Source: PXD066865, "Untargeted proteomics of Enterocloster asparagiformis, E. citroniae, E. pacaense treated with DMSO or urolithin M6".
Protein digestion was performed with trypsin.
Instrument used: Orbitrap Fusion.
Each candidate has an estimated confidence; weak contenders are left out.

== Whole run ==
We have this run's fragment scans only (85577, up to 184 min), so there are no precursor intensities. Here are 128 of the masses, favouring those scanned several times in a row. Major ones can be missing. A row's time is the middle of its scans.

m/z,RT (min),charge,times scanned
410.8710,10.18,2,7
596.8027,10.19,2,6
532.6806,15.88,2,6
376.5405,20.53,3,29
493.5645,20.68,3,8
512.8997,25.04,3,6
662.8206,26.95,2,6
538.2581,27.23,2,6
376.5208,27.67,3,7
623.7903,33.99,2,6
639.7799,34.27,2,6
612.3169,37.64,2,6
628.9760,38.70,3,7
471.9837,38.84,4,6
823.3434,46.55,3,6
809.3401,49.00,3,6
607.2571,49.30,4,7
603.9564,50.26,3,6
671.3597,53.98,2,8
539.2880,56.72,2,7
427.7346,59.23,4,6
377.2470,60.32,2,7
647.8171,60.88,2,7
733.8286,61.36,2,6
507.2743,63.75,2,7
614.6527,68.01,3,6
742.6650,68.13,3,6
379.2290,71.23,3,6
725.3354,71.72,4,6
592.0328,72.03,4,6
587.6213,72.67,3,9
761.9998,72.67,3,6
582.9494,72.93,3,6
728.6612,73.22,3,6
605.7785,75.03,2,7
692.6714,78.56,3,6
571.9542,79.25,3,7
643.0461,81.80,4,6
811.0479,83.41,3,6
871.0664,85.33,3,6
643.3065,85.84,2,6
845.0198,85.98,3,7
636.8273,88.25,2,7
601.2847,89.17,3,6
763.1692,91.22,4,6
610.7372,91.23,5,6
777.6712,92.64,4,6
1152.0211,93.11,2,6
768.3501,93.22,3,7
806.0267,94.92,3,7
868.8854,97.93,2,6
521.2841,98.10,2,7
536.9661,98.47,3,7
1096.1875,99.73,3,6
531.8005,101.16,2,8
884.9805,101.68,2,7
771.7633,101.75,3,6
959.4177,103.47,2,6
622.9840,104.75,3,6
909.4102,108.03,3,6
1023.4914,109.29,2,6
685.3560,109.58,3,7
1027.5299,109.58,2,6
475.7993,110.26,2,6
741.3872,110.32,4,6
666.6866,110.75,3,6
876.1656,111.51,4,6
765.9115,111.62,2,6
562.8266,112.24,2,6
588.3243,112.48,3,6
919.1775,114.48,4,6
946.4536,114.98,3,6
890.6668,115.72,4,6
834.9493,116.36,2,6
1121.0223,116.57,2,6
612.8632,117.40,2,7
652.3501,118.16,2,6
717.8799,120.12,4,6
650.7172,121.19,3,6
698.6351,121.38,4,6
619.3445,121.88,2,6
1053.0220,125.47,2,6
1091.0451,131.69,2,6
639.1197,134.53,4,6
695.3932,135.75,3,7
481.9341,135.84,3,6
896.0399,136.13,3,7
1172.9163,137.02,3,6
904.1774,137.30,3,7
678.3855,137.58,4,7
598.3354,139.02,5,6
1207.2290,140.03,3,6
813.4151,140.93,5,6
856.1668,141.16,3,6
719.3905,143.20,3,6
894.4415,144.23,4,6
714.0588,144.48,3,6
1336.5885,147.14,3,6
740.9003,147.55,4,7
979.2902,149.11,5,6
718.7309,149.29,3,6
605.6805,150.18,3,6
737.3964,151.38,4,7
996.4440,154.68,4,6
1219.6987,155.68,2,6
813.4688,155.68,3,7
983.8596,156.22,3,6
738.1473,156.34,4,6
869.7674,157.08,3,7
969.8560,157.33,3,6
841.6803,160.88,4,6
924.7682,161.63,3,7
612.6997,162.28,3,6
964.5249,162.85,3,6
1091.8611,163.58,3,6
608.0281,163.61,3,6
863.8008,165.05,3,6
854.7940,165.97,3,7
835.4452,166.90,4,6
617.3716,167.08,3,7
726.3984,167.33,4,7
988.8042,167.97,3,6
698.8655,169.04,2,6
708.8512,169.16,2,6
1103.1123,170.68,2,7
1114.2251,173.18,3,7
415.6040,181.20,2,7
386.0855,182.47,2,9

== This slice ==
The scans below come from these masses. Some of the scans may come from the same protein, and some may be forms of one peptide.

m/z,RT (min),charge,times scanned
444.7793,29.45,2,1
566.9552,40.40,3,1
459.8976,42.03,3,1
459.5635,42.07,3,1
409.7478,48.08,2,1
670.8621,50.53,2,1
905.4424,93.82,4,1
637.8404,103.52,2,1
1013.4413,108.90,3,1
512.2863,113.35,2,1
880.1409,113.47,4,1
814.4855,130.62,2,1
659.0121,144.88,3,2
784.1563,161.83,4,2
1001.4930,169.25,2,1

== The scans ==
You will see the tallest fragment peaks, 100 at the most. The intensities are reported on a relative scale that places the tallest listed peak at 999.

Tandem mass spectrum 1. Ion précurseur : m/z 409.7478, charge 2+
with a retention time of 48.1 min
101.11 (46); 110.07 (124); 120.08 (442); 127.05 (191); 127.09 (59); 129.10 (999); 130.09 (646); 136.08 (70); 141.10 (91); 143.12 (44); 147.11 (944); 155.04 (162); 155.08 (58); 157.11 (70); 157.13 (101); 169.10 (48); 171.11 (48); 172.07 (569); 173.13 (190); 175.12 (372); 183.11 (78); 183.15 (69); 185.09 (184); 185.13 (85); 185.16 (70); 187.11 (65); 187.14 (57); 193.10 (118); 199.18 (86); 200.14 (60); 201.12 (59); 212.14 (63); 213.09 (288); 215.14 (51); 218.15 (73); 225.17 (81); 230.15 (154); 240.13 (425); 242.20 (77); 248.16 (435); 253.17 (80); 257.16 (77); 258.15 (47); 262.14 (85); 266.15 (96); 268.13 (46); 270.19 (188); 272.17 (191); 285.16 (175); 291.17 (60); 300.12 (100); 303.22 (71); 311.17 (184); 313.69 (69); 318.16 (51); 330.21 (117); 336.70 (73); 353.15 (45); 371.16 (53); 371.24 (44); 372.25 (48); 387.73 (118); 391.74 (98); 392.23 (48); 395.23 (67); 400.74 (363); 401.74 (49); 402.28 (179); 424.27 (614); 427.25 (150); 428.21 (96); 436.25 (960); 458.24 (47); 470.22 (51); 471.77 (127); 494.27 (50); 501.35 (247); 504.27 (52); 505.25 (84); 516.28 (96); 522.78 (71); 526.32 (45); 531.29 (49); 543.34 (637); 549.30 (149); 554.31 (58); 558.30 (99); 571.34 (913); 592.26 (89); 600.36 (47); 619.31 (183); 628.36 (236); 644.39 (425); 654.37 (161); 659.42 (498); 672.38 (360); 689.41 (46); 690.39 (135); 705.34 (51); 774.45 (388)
Peak annotations: {"147.11": "y1 +K", "248.16": "y2 +T", "395.23": "y3 +F", "549.30": "y5 +PG", "270.19": "b2 +RL", "424.27": "b4 +PG", "571.34": "b5 +F", "672.38": "b6 +T", "336.70": "b6^2", "129.10": "y1-18", "130.09": "y1-17", "230.15": "y2-18", "531.29": "y5-18", "266.15": "y5-18^2", "253.17": "b2-17", "554.31": "b5-17", "654.37": "b6-18", "242.20": "a2", "543.34": "a5", "644.39": "a6", "400.74": "p-18^2", "101.11": "Imm-K", "120.08": "Imm-F"}
Likeliest peptide: RLPGFTK (0.65); RIPGFTK (0.15)
Mass alone cannot separate the I and L versions.
Probable second peptide in the scan: GNLAPDSAVVKR/3 at m/z 409.57, with b2 172.07, y1 175.12, b3 285.16, y2 303.22, y3 402.28, y4 501.35, y6 659.42, y7 774.45

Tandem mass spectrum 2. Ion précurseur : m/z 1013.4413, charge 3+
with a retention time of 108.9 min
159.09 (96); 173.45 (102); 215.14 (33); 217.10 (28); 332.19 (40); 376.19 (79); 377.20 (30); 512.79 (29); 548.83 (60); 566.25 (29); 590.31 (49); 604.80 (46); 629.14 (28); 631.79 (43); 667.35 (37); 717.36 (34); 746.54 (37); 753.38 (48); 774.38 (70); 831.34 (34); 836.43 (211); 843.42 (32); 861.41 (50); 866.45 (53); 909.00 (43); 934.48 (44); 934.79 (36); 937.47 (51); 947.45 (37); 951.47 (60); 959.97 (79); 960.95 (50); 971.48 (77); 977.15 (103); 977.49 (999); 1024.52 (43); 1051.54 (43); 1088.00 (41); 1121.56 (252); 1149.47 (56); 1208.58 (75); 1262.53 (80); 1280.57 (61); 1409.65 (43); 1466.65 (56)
Peak annotations: no ion series assigned
Likeliest peptide: no confident match

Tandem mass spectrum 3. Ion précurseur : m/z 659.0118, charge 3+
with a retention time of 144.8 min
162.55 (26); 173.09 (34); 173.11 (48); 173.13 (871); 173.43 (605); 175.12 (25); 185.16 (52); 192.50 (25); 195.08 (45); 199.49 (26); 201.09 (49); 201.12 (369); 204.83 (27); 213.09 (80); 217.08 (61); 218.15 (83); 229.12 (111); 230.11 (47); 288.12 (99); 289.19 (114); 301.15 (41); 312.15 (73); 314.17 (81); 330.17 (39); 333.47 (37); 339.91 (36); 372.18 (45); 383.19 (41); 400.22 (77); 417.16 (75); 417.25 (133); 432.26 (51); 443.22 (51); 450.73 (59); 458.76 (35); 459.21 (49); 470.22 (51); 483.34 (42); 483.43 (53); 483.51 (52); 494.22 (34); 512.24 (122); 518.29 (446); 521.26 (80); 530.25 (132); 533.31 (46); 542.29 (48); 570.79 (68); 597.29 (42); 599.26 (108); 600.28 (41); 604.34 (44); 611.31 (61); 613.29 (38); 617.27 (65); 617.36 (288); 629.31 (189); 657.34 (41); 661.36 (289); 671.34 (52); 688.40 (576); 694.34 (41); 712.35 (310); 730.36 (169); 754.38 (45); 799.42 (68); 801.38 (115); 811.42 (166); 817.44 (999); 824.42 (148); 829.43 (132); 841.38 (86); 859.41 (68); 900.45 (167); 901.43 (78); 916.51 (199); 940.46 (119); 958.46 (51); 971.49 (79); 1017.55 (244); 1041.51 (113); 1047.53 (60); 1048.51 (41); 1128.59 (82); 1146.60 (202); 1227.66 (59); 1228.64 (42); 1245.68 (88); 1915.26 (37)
Peak annotations: {"218.15": "y2 +AK", "289.19": "y3 +A", "417.25": "y4 +Q", "518.29": "y5 +T", "617.36": "y6 +V", "688.40": "y7 +A", "817.44": "y8 +E", "916.51": "y9 +V", "458.76": "y9^2", "1017.55": "y10 +T", "1146.60": "y11 +E", "1245.68": "y12 +V", "201.12": "b2 +TV", "617.27": "b6", "730.36": "b7 +L", "829.43": "b8 +V", "958.46": "b9 +E", "400.22": "y4-17", "799.42": "y8-18", "1128.59": "y11-18", "1227.66": "y12-18", "1228.64": "y12-17", "470.22": "b5-18", "599.26": "b6-18", "712.35": "b7-18", "811.42": "b8-18", "940.46": "b9-18", "1041.51": "b10-18", "173.13": "a2", "173.09": "EA-28 internal", "201.09": "EA internal", "217.08": "SE internal", "229.12": "VE internal", "230.11": "TQ internal", "288.12": "SEA internal", "301.15": "TQA internal", "312.15": "VET-18 internal", "314.17": "AEL internal", "330.17": "VET internal", "372.18": "TQAA internal", "417.16": "SEAE internal", "443.22": "EAEL internal", "459.21": "ETVE internal"}
Likeliest peptide: TVSEAELVETVEAVTQAAK (0.95)

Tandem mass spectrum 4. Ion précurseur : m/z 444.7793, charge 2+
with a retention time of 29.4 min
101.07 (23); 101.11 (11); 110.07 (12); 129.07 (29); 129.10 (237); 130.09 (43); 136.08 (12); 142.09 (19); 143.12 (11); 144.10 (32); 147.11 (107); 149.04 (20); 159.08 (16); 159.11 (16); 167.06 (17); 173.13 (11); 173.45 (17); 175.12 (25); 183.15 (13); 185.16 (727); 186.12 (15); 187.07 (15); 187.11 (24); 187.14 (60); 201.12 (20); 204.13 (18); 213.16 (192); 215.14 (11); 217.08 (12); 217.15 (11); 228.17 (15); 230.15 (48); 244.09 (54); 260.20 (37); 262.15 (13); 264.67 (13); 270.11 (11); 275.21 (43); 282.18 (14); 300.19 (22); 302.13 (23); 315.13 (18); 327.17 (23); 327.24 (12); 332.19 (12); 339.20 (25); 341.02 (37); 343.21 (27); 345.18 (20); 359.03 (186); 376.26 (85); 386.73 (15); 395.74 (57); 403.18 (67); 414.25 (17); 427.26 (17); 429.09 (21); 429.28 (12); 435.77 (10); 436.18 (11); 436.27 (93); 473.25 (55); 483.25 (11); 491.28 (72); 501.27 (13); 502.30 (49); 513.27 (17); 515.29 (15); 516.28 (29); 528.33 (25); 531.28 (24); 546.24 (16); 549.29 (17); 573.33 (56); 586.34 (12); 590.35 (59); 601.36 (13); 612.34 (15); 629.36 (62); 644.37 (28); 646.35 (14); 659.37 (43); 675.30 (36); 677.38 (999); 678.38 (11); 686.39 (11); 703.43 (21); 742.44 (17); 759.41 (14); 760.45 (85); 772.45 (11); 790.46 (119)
Peak annotations: {"147.11": "y1 +K", "260.20": "y2 +I", "703.43": "y7", "760.45": "y8 +G", "186.12": "b2 +KG", "516.28": "b6", "629.36": "b7 +I", "742.44": "b8 +I", "129.10": "y1-18", "130.09": "y1-17", "300.19": "y6-17^2", "612.34": "b7-17", "101.11": "a1", "601.36": "a7", "435.77": "p-18^2", "436.27": "p-17^2"}
Likeliest peptide: KGSGSVIIK (0.90)
Probable second peptide in the scan: VISVDTKK/2 at m/z 445.27, with b2 213.16, y2 275.21, y3 376.26, y4 491.28, y5 590.35, y6 677.38, y7 790.46

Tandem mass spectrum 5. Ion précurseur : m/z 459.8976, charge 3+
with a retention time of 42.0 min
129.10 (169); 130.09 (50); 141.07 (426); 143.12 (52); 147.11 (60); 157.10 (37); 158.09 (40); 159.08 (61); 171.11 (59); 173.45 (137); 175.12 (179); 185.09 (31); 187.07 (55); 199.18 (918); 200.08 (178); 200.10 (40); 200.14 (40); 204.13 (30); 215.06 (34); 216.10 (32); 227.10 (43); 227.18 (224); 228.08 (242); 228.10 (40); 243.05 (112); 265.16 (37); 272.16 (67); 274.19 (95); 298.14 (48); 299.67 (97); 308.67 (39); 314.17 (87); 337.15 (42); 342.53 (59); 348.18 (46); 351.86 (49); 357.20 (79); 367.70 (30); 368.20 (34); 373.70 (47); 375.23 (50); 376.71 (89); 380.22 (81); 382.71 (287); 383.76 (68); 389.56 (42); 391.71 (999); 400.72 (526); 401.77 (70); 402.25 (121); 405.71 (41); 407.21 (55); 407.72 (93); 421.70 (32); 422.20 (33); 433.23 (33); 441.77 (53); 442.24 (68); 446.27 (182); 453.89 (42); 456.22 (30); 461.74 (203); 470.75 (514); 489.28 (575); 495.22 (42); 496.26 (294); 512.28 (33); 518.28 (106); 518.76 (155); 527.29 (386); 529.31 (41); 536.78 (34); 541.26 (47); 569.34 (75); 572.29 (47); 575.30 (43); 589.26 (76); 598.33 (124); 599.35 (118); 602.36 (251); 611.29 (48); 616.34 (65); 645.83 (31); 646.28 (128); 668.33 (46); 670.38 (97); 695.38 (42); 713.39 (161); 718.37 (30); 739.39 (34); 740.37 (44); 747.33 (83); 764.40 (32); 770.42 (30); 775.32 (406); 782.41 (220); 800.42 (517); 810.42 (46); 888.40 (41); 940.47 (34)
Peak annotations: {"175.12": "y1 +R", "274.19": "y2 +V", "402.25": "y3 +Q", "489.28": "y4 +S", "602.36": "y5 +L", "589.26": "b5", "646.28": "b6 +G", "775.32": "b7 +E", "888.40": "b8 +L", "158.09": "y1-17", "713.39": "y6-18", "357.20": "y6-18^2", "770.42": "y7-18", "747.33": "a7", "453.89": "p-17^3"}
Likeliest peptide: SSREEGELSQVR picked at isotope +1 (0.99)

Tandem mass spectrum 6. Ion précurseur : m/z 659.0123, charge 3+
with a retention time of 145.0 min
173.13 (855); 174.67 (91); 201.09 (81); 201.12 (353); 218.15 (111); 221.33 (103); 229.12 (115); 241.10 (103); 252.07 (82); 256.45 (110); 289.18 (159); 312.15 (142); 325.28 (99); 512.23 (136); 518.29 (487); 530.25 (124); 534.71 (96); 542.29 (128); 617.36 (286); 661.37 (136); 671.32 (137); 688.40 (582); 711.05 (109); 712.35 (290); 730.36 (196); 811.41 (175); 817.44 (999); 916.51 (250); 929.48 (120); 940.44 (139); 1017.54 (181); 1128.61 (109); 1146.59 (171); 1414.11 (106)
The same precursor as scan 3 and at about the same time. Shared peaks include that scan's y2, y3, y5, y6, y7, y8, y9 and y11.
Peak annotations: {"218.15": "y2 +AK", "289.18": "y3 +A", "518.29": "y5 +TQ", "617.36": "y6 +V", "688.40": "y7 +A", "817.44": "y8 +E", "916.51": "y9 +V", "1146.59": "y11 +ET", "201.12": "b2 +TV", "730.36": "b7", "712.35": "b7-18", "811.41": "b8-18", "173.13": "a2", "201.09": "EA internal", "229.12": "VE internal"}
Likeliest peptide: TVSEAELVETVEAVTQAAK (0.99)

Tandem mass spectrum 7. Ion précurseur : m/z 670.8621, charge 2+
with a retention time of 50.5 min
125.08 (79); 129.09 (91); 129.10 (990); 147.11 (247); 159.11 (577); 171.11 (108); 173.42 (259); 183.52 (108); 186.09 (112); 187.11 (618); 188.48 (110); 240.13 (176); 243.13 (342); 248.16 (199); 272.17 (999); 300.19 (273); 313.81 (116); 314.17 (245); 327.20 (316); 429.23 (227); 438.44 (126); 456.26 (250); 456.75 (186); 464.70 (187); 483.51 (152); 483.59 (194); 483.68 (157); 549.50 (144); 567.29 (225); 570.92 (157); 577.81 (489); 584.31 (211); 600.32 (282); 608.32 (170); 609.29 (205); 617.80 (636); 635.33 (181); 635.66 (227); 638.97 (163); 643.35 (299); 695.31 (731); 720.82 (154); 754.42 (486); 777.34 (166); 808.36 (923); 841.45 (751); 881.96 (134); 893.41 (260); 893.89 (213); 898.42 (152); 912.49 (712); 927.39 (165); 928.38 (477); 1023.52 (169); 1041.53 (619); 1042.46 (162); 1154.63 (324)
Peak annotations: {"147.11": "y1 +K", "248.16": "y2 +T", "456.26": "y4 +HA", "584.31": "y5 +Q", "754.42": "y7 +GI", "841.45": "y8 +S", "912.49": "y9 +A", "456.75": "y9^2", "1041.53": "y10 +E", "1154.63": "y11 +I", "577.81": "y11^2", "187.11": "b2 +SV", "300.19": "b3 +I", "429.23": "b4 +E", "129.10": "y1-18", "567.29": "y5-17", "1023.52": "y10-18", "159.11": "a2", "314.17": "IEA internal"}
Likeliest peptide: SVIEASGIQHATK (0.99)

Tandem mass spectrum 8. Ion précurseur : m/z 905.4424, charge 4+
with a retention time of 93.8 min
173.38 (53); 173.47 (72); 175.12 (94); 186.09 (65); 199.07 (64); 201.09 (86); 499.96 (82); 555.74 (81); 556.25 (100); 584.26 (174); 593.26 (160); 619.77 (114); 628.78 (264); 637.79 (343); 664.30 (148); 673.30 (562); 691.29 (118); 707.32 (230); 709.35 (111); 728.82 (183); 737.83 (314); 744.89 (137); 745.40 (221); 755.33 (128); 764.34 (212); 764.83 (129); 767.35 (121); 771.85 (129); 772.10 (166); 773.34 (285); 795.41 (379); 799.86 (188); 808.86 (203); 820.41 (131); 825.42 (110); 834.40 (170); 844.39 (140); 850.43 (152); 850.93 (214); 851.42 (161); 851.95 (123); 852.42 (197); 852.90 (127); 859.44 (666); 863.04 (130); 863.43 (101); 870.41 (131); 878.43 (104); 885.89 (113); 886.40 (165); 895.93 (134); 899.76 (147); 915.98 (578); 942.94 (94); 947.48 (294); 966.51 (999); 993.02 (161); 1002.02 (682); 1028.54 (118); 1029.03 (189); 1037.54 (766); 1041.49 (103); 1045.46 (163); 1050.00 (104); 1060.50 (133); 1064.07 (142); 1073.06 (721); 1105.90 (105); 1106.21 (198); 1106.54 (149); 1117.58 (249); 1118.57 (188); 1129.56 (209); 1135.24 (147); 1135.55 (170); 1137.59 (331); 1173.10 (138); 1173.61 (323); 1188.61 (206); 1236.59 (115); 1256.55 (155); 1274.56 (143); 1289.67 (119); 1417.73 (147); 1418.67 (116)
Peak annotations: {"175.12": "y1 +R", "947.48": "y8", "1117.58": "y10 +GI", "1188.61": "y11 +A", "1289.67": "y12 +T", "1417.73": "y13 +Q", "744.89": "y14^2 +A", "795.41": "y15^2 +T", "859.44": "y16^2 +Q", "915.98": "y17^2 +L", "966.51": "y18^2 +T", "1002.02": "y19^2 +A", "1037.54": "y20^2 +A", "1073.06": "y21^2 +A", "1137.59": "y22^2 +E", "1173.10": "y23^2 +A", "1105.90": "y33^3", "851.42": "y34^4 +S", "1045.46": "b10", "1274.56": "b13 +TGA", "637.79": "b13^2", "673.30": "b14^2 +A", "737.83": "b15^2 +E", "773.34": "b16^2 +A", "808.86": "b17^2 +A", "844.39": "b18^2 +A", "850.43": "y16-18^2", "850.93": "y16-17^2", "993.02": "y19-18^2", "1028.54": "y20-18^2", "1029.03": "y20-17^2", "1064.07": "y21-18^2", "199.07": "b2-18", "593.26": "b12-18^2", "1256.55": "b13-18", "628.78": "b13-18^2", "664.30": "b14-18^2", "728.82": "b15-18^2", "764.34": "b16-18^2", "764.83": "b16-17^2", "799.86": "b17-18^2", "885.89": "b19-18^2", "942.94": "b20-17^2", "201.09": "AE internal", "886.40": "b19-18^2 M+1", "1173.61": "y23^2 M+1"}
Likeliest peptide: ESSSGSRPEQTGAAEAAATLQTAQTAGISDEELAKR (0.99)

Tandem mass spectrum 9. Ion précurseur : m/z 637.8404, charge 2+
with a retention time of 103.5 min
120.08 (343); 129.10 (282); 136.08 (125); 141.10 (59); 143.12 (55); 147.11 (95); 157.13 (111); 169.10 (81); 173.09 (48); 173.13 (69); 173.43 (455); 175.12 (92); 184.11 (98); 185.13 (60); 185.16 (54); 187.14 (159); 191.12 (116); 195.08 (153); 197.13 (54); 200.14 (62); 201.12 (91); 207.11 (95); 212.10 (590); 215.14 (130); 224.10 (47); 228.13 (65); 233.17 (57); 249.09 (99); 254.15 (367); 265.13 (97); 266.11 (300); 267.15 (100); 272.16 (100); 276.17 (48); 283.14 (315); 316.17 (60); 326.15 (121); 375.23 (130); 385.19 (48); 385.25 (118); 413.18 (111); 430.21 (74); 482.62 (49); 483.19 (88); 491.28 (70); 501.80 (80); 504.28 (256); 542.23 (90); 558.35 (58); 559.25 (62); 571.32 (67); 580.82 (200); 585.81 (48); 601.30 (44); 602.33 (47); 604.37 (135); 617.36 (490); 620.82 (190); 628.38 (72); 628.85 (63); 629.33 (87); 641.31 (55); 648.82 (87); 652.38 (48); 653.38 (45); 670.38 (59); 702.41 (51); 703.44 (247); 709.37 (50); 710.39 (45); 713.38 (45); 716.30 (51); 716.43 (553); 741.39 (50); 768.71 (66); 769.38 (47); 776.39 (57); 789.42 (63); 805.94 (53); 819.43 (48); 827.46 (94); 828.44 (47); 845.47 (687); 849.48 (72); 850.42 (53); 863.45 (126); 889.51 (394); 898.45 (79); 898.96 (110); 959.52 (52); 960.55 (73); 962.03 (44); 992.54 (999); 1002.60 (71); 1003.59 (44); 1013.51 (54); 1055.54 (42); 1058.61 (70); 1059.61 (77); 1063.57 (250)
Peak annotations: {"175.12": "y1 +R", "276.17": "y2 +T", "375.23": "y3 +V", "504.28": "y4 +E", "617.36": "y5 +L", "716.43": "y6 +V", "845.47": "y7 +E", "992.54": "y8 +F", "1063.57": "y9 +A", "580.82": "y10^2 +P", "212.10": "b2 +NP", "283.14": "b3 +A", "430.21": "b4 +F", "559.25": "b5 +E", "827.46": "y7-18", "195.08": "b2-17", "265.13": "b3-18", "266.11": "b3-17", "413.18": "b4-17", "542.23": "b5-17", "184.11": "a2", "629.33": "p-17^2", "141.10": "PA-28 internal", "169.10": "PA internal", "173.13": "VT-28 internal", "201.12": "VT internal", "316.17": "PAF internal", "120.08": "Imm-F"}
Likeliest peptide: NPAFEVLEVTR (0.99)

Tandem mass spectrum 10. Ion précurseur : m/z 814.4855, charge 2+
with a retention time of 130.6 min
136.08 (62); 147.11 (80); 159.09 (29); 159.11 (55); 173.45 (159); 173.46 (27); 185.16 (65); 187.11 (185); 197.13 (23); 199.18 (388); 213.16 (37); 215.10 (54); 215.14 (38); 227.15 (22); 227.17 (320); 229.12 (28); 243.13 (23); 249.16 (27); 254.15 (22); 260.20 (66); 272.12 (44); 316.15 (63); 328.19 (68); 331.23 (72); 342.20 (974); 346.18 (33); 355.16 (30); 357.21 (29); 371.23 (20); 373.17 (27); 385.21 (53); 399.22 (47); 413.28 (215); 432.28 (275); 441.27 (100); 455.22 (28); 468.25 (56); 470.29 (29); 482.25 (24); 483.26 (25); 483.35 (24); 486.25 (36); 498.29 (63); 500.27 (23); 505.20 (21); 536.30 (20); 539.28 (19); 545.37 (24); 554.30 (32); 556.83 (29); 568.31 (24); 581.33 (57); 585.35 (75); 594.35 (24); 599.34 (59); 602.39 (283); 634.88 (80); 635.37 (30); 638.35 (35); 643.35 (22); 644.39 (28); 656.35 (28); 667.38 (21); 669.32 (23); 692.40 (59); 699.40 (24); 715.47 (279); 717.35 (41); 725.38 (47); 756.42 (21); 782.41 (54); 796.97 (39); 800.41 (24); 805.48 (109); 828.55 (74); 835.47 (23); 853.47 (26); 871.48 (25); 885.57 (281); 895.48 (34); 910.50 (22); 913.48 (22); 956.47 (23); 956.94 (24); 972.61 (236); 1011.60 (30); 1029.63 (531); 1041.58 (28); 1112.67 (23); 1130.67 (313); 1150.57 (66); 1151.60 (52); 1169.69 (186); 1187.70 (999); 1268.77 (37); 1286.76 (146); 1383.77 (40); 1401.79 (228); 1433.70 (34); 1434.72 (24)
Peak annotations: {"147.11": "y1 +K", "260.20": "y2 +L", "331.23": "y3 +A", "432.28": "y4 +T", "545.37": "y5 +I", "602.39": "y6 +G", "715.47": "y7 +L", "828.55": "y8 +I", "885.57": "y9 +G", "972.61": "y10 +S", "1029.63": "y11 +G", "1130.67": "y12 +T", "1187.70": "y13 +G", "594.35": "y13^2", "1286.76": "y14 +V", "1401.79": "y15 +D", "227.17": "b2 +LL", "342.20": "b3 +D", "441.27": "b4 +V", "498.29": "b5 +G", "599.34": "b6 +T", "656.35": "b7 +G", "800.41": "b9 +SG", "1112.67": "y12-18", "556.83": "y12-18^2", "1169.69": "y13-18", "585.35": "y13-18^2", "1268.77": "y14-18", "634.88": "y14-18^2", "635.37": "y14-17^2", "1383.77": "y15-18", "692.40": "y15-18^2", "581.33": "b6-18", "638.35": "b7-18", "725.38": "b8-18", "782.41": "b9-18", "895.48": "b10-18", "199.18": "a2", "413.28": "a4", "805.48": "p-18^2", "187.11": "DV-28 internal", "197.13": "IT-18 internal", "215.10": "DV internal", "215.14": "IT internal", "229.12": "LD internal", "272.12": "DVG internal", "328.19": "LDV internal", "371.23": "SGIL internal", "373.17": "DVGT internal", "385.21": "LDVG internal"}
Likeliest peptide: LLDVGTGSGILGITALK (0.99)

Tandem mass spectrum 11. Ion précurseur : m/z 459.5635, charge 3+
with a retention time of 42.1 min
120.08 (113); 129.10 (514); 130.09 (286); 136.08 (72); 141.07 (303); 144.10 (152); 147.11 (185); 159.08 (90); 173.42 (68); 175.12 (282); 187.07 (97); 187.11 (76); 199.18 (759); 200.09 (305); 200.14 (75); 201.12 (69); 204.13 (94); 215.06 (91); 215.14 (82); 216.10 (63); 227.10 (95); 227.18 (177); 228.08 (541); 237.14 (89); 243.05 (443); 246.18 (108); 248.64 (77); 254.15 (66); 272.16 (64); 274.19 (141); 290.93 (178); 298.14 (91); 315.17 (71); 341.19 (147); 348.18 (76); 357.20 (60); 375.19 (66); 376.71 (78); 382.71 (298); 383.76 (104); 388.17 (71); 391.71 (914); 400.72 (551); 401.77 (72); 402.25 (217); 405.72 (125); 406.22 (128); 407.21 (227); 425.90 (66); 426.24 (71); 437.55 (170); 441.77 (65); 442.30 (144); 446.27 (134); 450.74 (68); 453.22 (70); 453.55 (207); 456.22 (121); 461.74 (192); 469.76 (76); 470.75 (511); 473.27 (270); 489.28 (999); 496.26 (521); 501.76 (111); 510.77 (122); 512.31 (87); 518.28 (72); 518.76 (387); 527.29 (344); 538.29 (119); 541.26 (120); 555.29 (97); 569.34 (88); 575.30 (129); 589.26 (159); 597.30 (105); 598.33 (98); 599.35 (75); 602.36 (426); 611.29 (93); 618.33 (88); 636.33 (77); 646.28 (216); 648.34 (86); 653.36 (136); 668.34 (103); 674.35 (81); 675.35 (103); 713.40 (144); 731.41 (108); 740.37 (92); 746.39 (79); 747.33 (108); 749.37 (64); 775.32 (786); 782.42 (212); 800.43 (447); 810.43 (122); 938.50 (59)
Peak annotations: {"175.12": "y1 +R", "274.19": "y2 +V", "402.25": "y3 +Q", "489.28": "y4 +S", "602.36": "y5 +L", "731.41": "y6 +E", "589.26": "b5", "646.28": "b6 +G", "775.32": "b7 +E", "388.17": "b7^2", "713.40": "y6-18", "357.20": "y6-18^2", "747.33": "a7", "315.17": "SQV internal"}
Likeliest peptide: SSREEGELSQVR (0.99)

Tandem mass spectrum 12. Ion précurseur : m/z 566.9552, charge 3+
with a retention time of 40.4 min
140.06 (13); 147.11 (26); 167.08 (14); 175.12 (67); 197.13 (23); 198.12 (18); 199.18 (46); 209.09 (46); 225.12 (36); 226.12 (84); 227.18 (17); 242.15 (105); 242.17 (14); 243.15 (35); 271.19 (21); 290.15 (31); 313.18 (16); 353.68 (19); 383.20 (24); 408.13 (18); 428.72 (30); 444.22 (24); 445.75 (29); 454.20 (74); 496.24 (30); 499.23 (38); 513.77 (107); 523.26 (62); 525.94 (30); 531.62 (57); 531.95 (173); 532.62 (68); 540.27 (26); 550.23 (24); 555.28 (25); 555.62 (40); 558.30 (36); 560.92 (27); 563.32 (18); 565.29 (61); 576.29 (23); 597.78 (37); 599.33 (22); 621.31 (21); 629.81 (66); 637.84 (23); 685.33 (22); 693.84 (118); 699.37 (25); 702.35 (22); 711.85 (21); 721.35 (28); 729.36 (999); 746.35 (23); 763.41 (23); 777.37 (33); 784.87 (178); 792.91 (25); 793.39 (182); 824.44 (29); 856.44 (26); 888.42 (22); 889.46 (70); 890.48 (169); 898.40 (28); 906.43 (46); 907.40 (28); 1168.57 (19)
Peak annotations: {"175.12": "y1 +R", "290.15": "y2 +D", "746.35": "y6", "565.29": "y9^2 +NRI", "629.81": "y10^2 +E", "693.84": "y11^2 +Q", "729.36": "y12^2 +A", "793.39": "y13^2 +Q", "242.15": "b2 +IQ", "685.33": "y11-17^2", "784.87": "y13-17^2", "225.12": "b2-17"}
Likeliest peptide: IQAQENRIQAQEDR (0.99)

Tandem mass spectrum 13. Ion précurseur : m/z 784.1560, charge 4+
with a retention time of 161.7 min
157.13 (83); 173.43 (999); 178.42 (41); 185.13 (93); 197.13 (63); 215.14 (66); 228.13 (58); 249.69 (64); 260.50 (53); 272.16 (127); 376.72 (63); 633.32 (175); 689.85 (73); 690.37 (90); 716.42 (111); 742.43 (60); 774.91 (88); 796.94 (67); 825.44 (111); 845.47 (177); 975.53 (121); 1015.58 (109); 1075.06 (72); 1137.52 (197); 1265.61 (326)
Peak annotations: no ion series assigned
Likeliest peptide: no confident match

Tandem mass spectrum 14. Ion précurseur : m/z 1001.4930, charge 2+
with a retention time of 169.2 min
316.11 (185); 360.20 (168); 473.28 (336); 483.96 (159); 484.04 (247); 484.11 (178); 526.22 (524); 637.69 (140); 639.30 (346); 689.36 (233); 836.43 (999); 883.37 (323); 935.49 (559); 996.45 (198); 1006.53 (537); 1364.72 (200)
Peak annotations: {"360.20": "y3 +GQR", "473.28": "y4 +L", "689.36": "y6 +TD", "836.43": "y7 +F", "935.49": "y8 +V", "1006.53": "y9 +A", "526.22": "b5", "639.30": "b6 +L", "883.37": "b8 +DE", "996.45": "b9 +L", "316.11": "EEG internal"}
Likeliest peptide: (-17.03)-QVEEGLDELAVFTDLGQR (0.99)

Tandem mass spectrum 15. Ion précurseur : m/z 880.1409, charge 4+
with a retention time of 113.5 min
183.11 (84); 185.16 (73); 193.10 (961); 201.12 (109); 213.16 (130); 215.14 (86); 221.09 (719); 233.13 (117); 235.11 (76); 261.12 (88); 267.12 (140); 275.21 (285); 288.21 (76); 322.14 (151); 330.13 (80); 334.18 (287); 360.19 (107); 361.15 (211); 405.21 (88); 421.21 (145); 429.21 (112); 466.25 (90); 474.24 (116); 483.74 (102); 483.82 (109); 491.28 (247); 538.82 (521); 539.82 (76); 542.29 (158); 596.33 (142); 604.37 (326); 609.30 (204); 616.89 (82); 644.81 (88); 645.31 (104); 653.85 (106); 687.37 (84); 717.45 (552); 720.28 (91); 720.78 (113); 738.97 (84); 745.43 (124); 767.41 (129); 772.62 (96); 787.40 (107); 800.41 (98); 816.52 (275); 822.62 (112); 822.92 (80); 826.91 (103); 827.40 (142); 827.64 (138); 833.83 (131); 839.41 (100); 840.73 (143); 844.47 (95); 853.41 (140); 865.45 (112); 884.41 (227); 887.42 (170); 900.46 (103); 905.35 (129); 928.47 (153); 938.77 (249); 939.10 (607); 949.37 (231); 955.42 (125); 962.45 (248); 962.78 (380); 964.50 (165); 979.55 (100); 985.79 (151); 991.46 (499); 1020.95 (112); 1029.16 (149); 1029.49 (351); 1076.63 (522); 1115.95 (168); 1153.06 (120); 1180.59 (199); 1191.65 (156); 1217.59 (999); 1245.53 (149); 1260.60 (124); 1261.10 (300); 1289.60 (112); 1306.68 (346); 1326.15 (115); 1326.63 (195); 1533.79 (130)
Peak annotations: no ion series assigned
Likeliest peptide: unidentified

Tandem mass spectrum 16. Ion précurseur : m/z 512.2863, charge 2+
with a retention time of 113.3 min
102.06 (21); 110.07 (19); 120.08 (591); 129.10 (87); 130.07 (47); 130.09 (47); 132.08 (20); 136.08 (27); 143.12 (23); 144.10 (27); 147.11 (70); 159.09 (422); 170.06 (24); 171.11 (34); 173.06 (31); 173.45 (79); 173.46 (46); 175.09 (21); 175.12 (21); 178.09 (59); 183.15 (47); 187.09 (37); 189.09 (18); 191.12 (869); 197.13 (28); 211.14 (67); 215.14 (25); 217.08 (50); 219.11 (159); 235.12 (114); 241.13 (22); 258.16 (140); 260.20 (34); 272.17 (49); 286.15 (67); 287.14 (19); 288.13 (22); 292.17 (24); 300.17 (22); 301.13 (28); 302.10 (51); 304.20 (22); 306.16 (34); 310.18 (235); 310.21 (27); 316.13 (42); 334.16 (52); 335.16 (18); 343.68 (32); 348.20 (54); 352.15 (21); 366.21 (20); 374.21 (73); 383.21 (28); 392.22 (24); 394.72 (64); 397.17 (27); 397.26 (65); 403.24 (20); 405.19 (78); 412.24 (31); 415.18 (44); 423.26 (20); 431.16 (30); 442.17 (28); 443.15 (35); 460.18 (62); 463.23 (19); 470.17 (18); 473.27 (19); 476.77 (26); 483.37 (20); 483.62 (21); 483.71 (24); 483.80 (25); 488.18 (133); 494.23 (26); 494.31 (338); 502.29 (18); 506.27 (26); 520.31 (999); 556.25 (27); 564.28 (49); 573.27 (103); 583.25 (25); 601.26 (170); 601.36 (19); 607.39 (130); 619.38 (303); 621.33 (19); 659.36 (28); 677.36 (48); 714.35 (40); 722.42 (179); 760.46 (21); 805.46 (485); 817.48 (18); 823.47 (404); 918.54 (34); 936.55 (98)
Peak annotations: {"147.11": "y1 +K", "310.18": "y2 +Y", "423.26": "y3 +I", "520.31": "y4 +P", "619.38": "y5 +V", "805.46": "y6 +W", "403.24": "y6^2", "476.77": "y7^2 +F", "219.11": "b2 +AF", "405.19": "b3 +W", "129.10": "y1-18", "130.09": "y1-17", "292.17": "y2-18", "394.72": "y6-17^2", "191.12": "a2", "183.15": "PI-28 internal", "197.13": "VP internal", "211.14": "PI internal", "258.16": "WV-28 internal", "286.15": "WV internal", "306.16": "FW-28 internal", "310.21": "VPI internal", "334.16": "FW internal", "374.21": "PIY internal", "383.21": "WVP internal", "473.27": "VPIY internal", "120.08": "Imm-F", "136.08": "Imm-Y", "159.09": "Imm-W"}
Likeliest peptide: AFWVPIYK (0.99)
Probable second peptide in the scan: IGDEWITDLPHIK/3 at m/z 512.94, with b2 171.11, y2 260.20, y3 397.26, b4 415.18, y4 494.31, b5 601.26, y5 607.39, b6 714.35, y6 722.42, y7 823.47, y8 936.55

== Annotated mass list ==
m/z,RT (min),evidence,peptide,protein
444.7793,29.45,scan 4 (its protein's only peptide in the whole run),KGSGSVIIK,Ferrous iron transport protein A (A0A3E2VEX6) (rests on one peptide)
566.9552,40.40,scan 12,IQAQENRIQAQEDR,Chromosome segregation ATPase (A0ABV2G0L0)
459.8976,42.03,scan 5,SSREEGELSQVR picked at isotope +1,Chromosome segregation ATPase (A0ABV2G0L0)
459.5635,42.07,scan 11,SSREEGELSQVR,Chromosome segregation ATPase (A0ABV2G0L0)
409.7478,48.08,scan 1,RLPGFTK (uncertain),"Chromosome segregation ATPase (A0ABV2G0L0), if the peptide is right"
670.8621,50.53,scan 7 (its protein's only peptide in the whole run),SVIEASGIQHATK,L-2-amino-thiazoline-4-carboxylic acid hydrolase (C0D1S5) (rests on one peptide)
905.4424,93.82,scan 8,ESSSGSRPEQTGAAEAAATLQTAQTAGISDEELAKR,Chromosome segregation ATPase (A0ABV2G0L0)
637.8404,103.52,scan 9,NPAFEVLEVTR,prmA
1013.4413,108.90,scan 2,unknown,-
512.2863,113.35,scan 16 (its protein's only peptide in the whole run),AFWVPIYK,Metal-dependent carboxypeptidase (A0ABV2G023) (rests on one peptide)
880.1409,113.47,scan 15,unknown,-
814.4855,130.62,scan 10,LLDVGTGSGILGITALK,prmA
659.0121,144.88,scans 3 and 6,TVSEAELVETVEAVTQAAK,Chromosome segregation ATPase (A0ABV2G0L0)
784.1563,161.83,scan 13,unknown,-
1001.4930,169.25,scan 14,(-17.03)-QVEEGLDELAVFTDLGQR,prmA

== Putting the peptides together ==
- Scans 3, 5, 6, 8, 11 and 12: 4 peptides of Chromosome segregation ATPase (ABID13_003293, A0ABV2G0L0, Enterocloster citroniae). These scans cover residues 142-153, 160-178, 203-216 and 237-272 of its 288 residues. Scan 1 may belong here too.
- Scans 9, 10 and 14: 3 peptides of Ribosomal protein L11 methyltransferase (prmA, C0CX11, [Clostridium] asparagiforme). These scans cover residues 79-96, 176-192 and 296-306 of its 318 residues.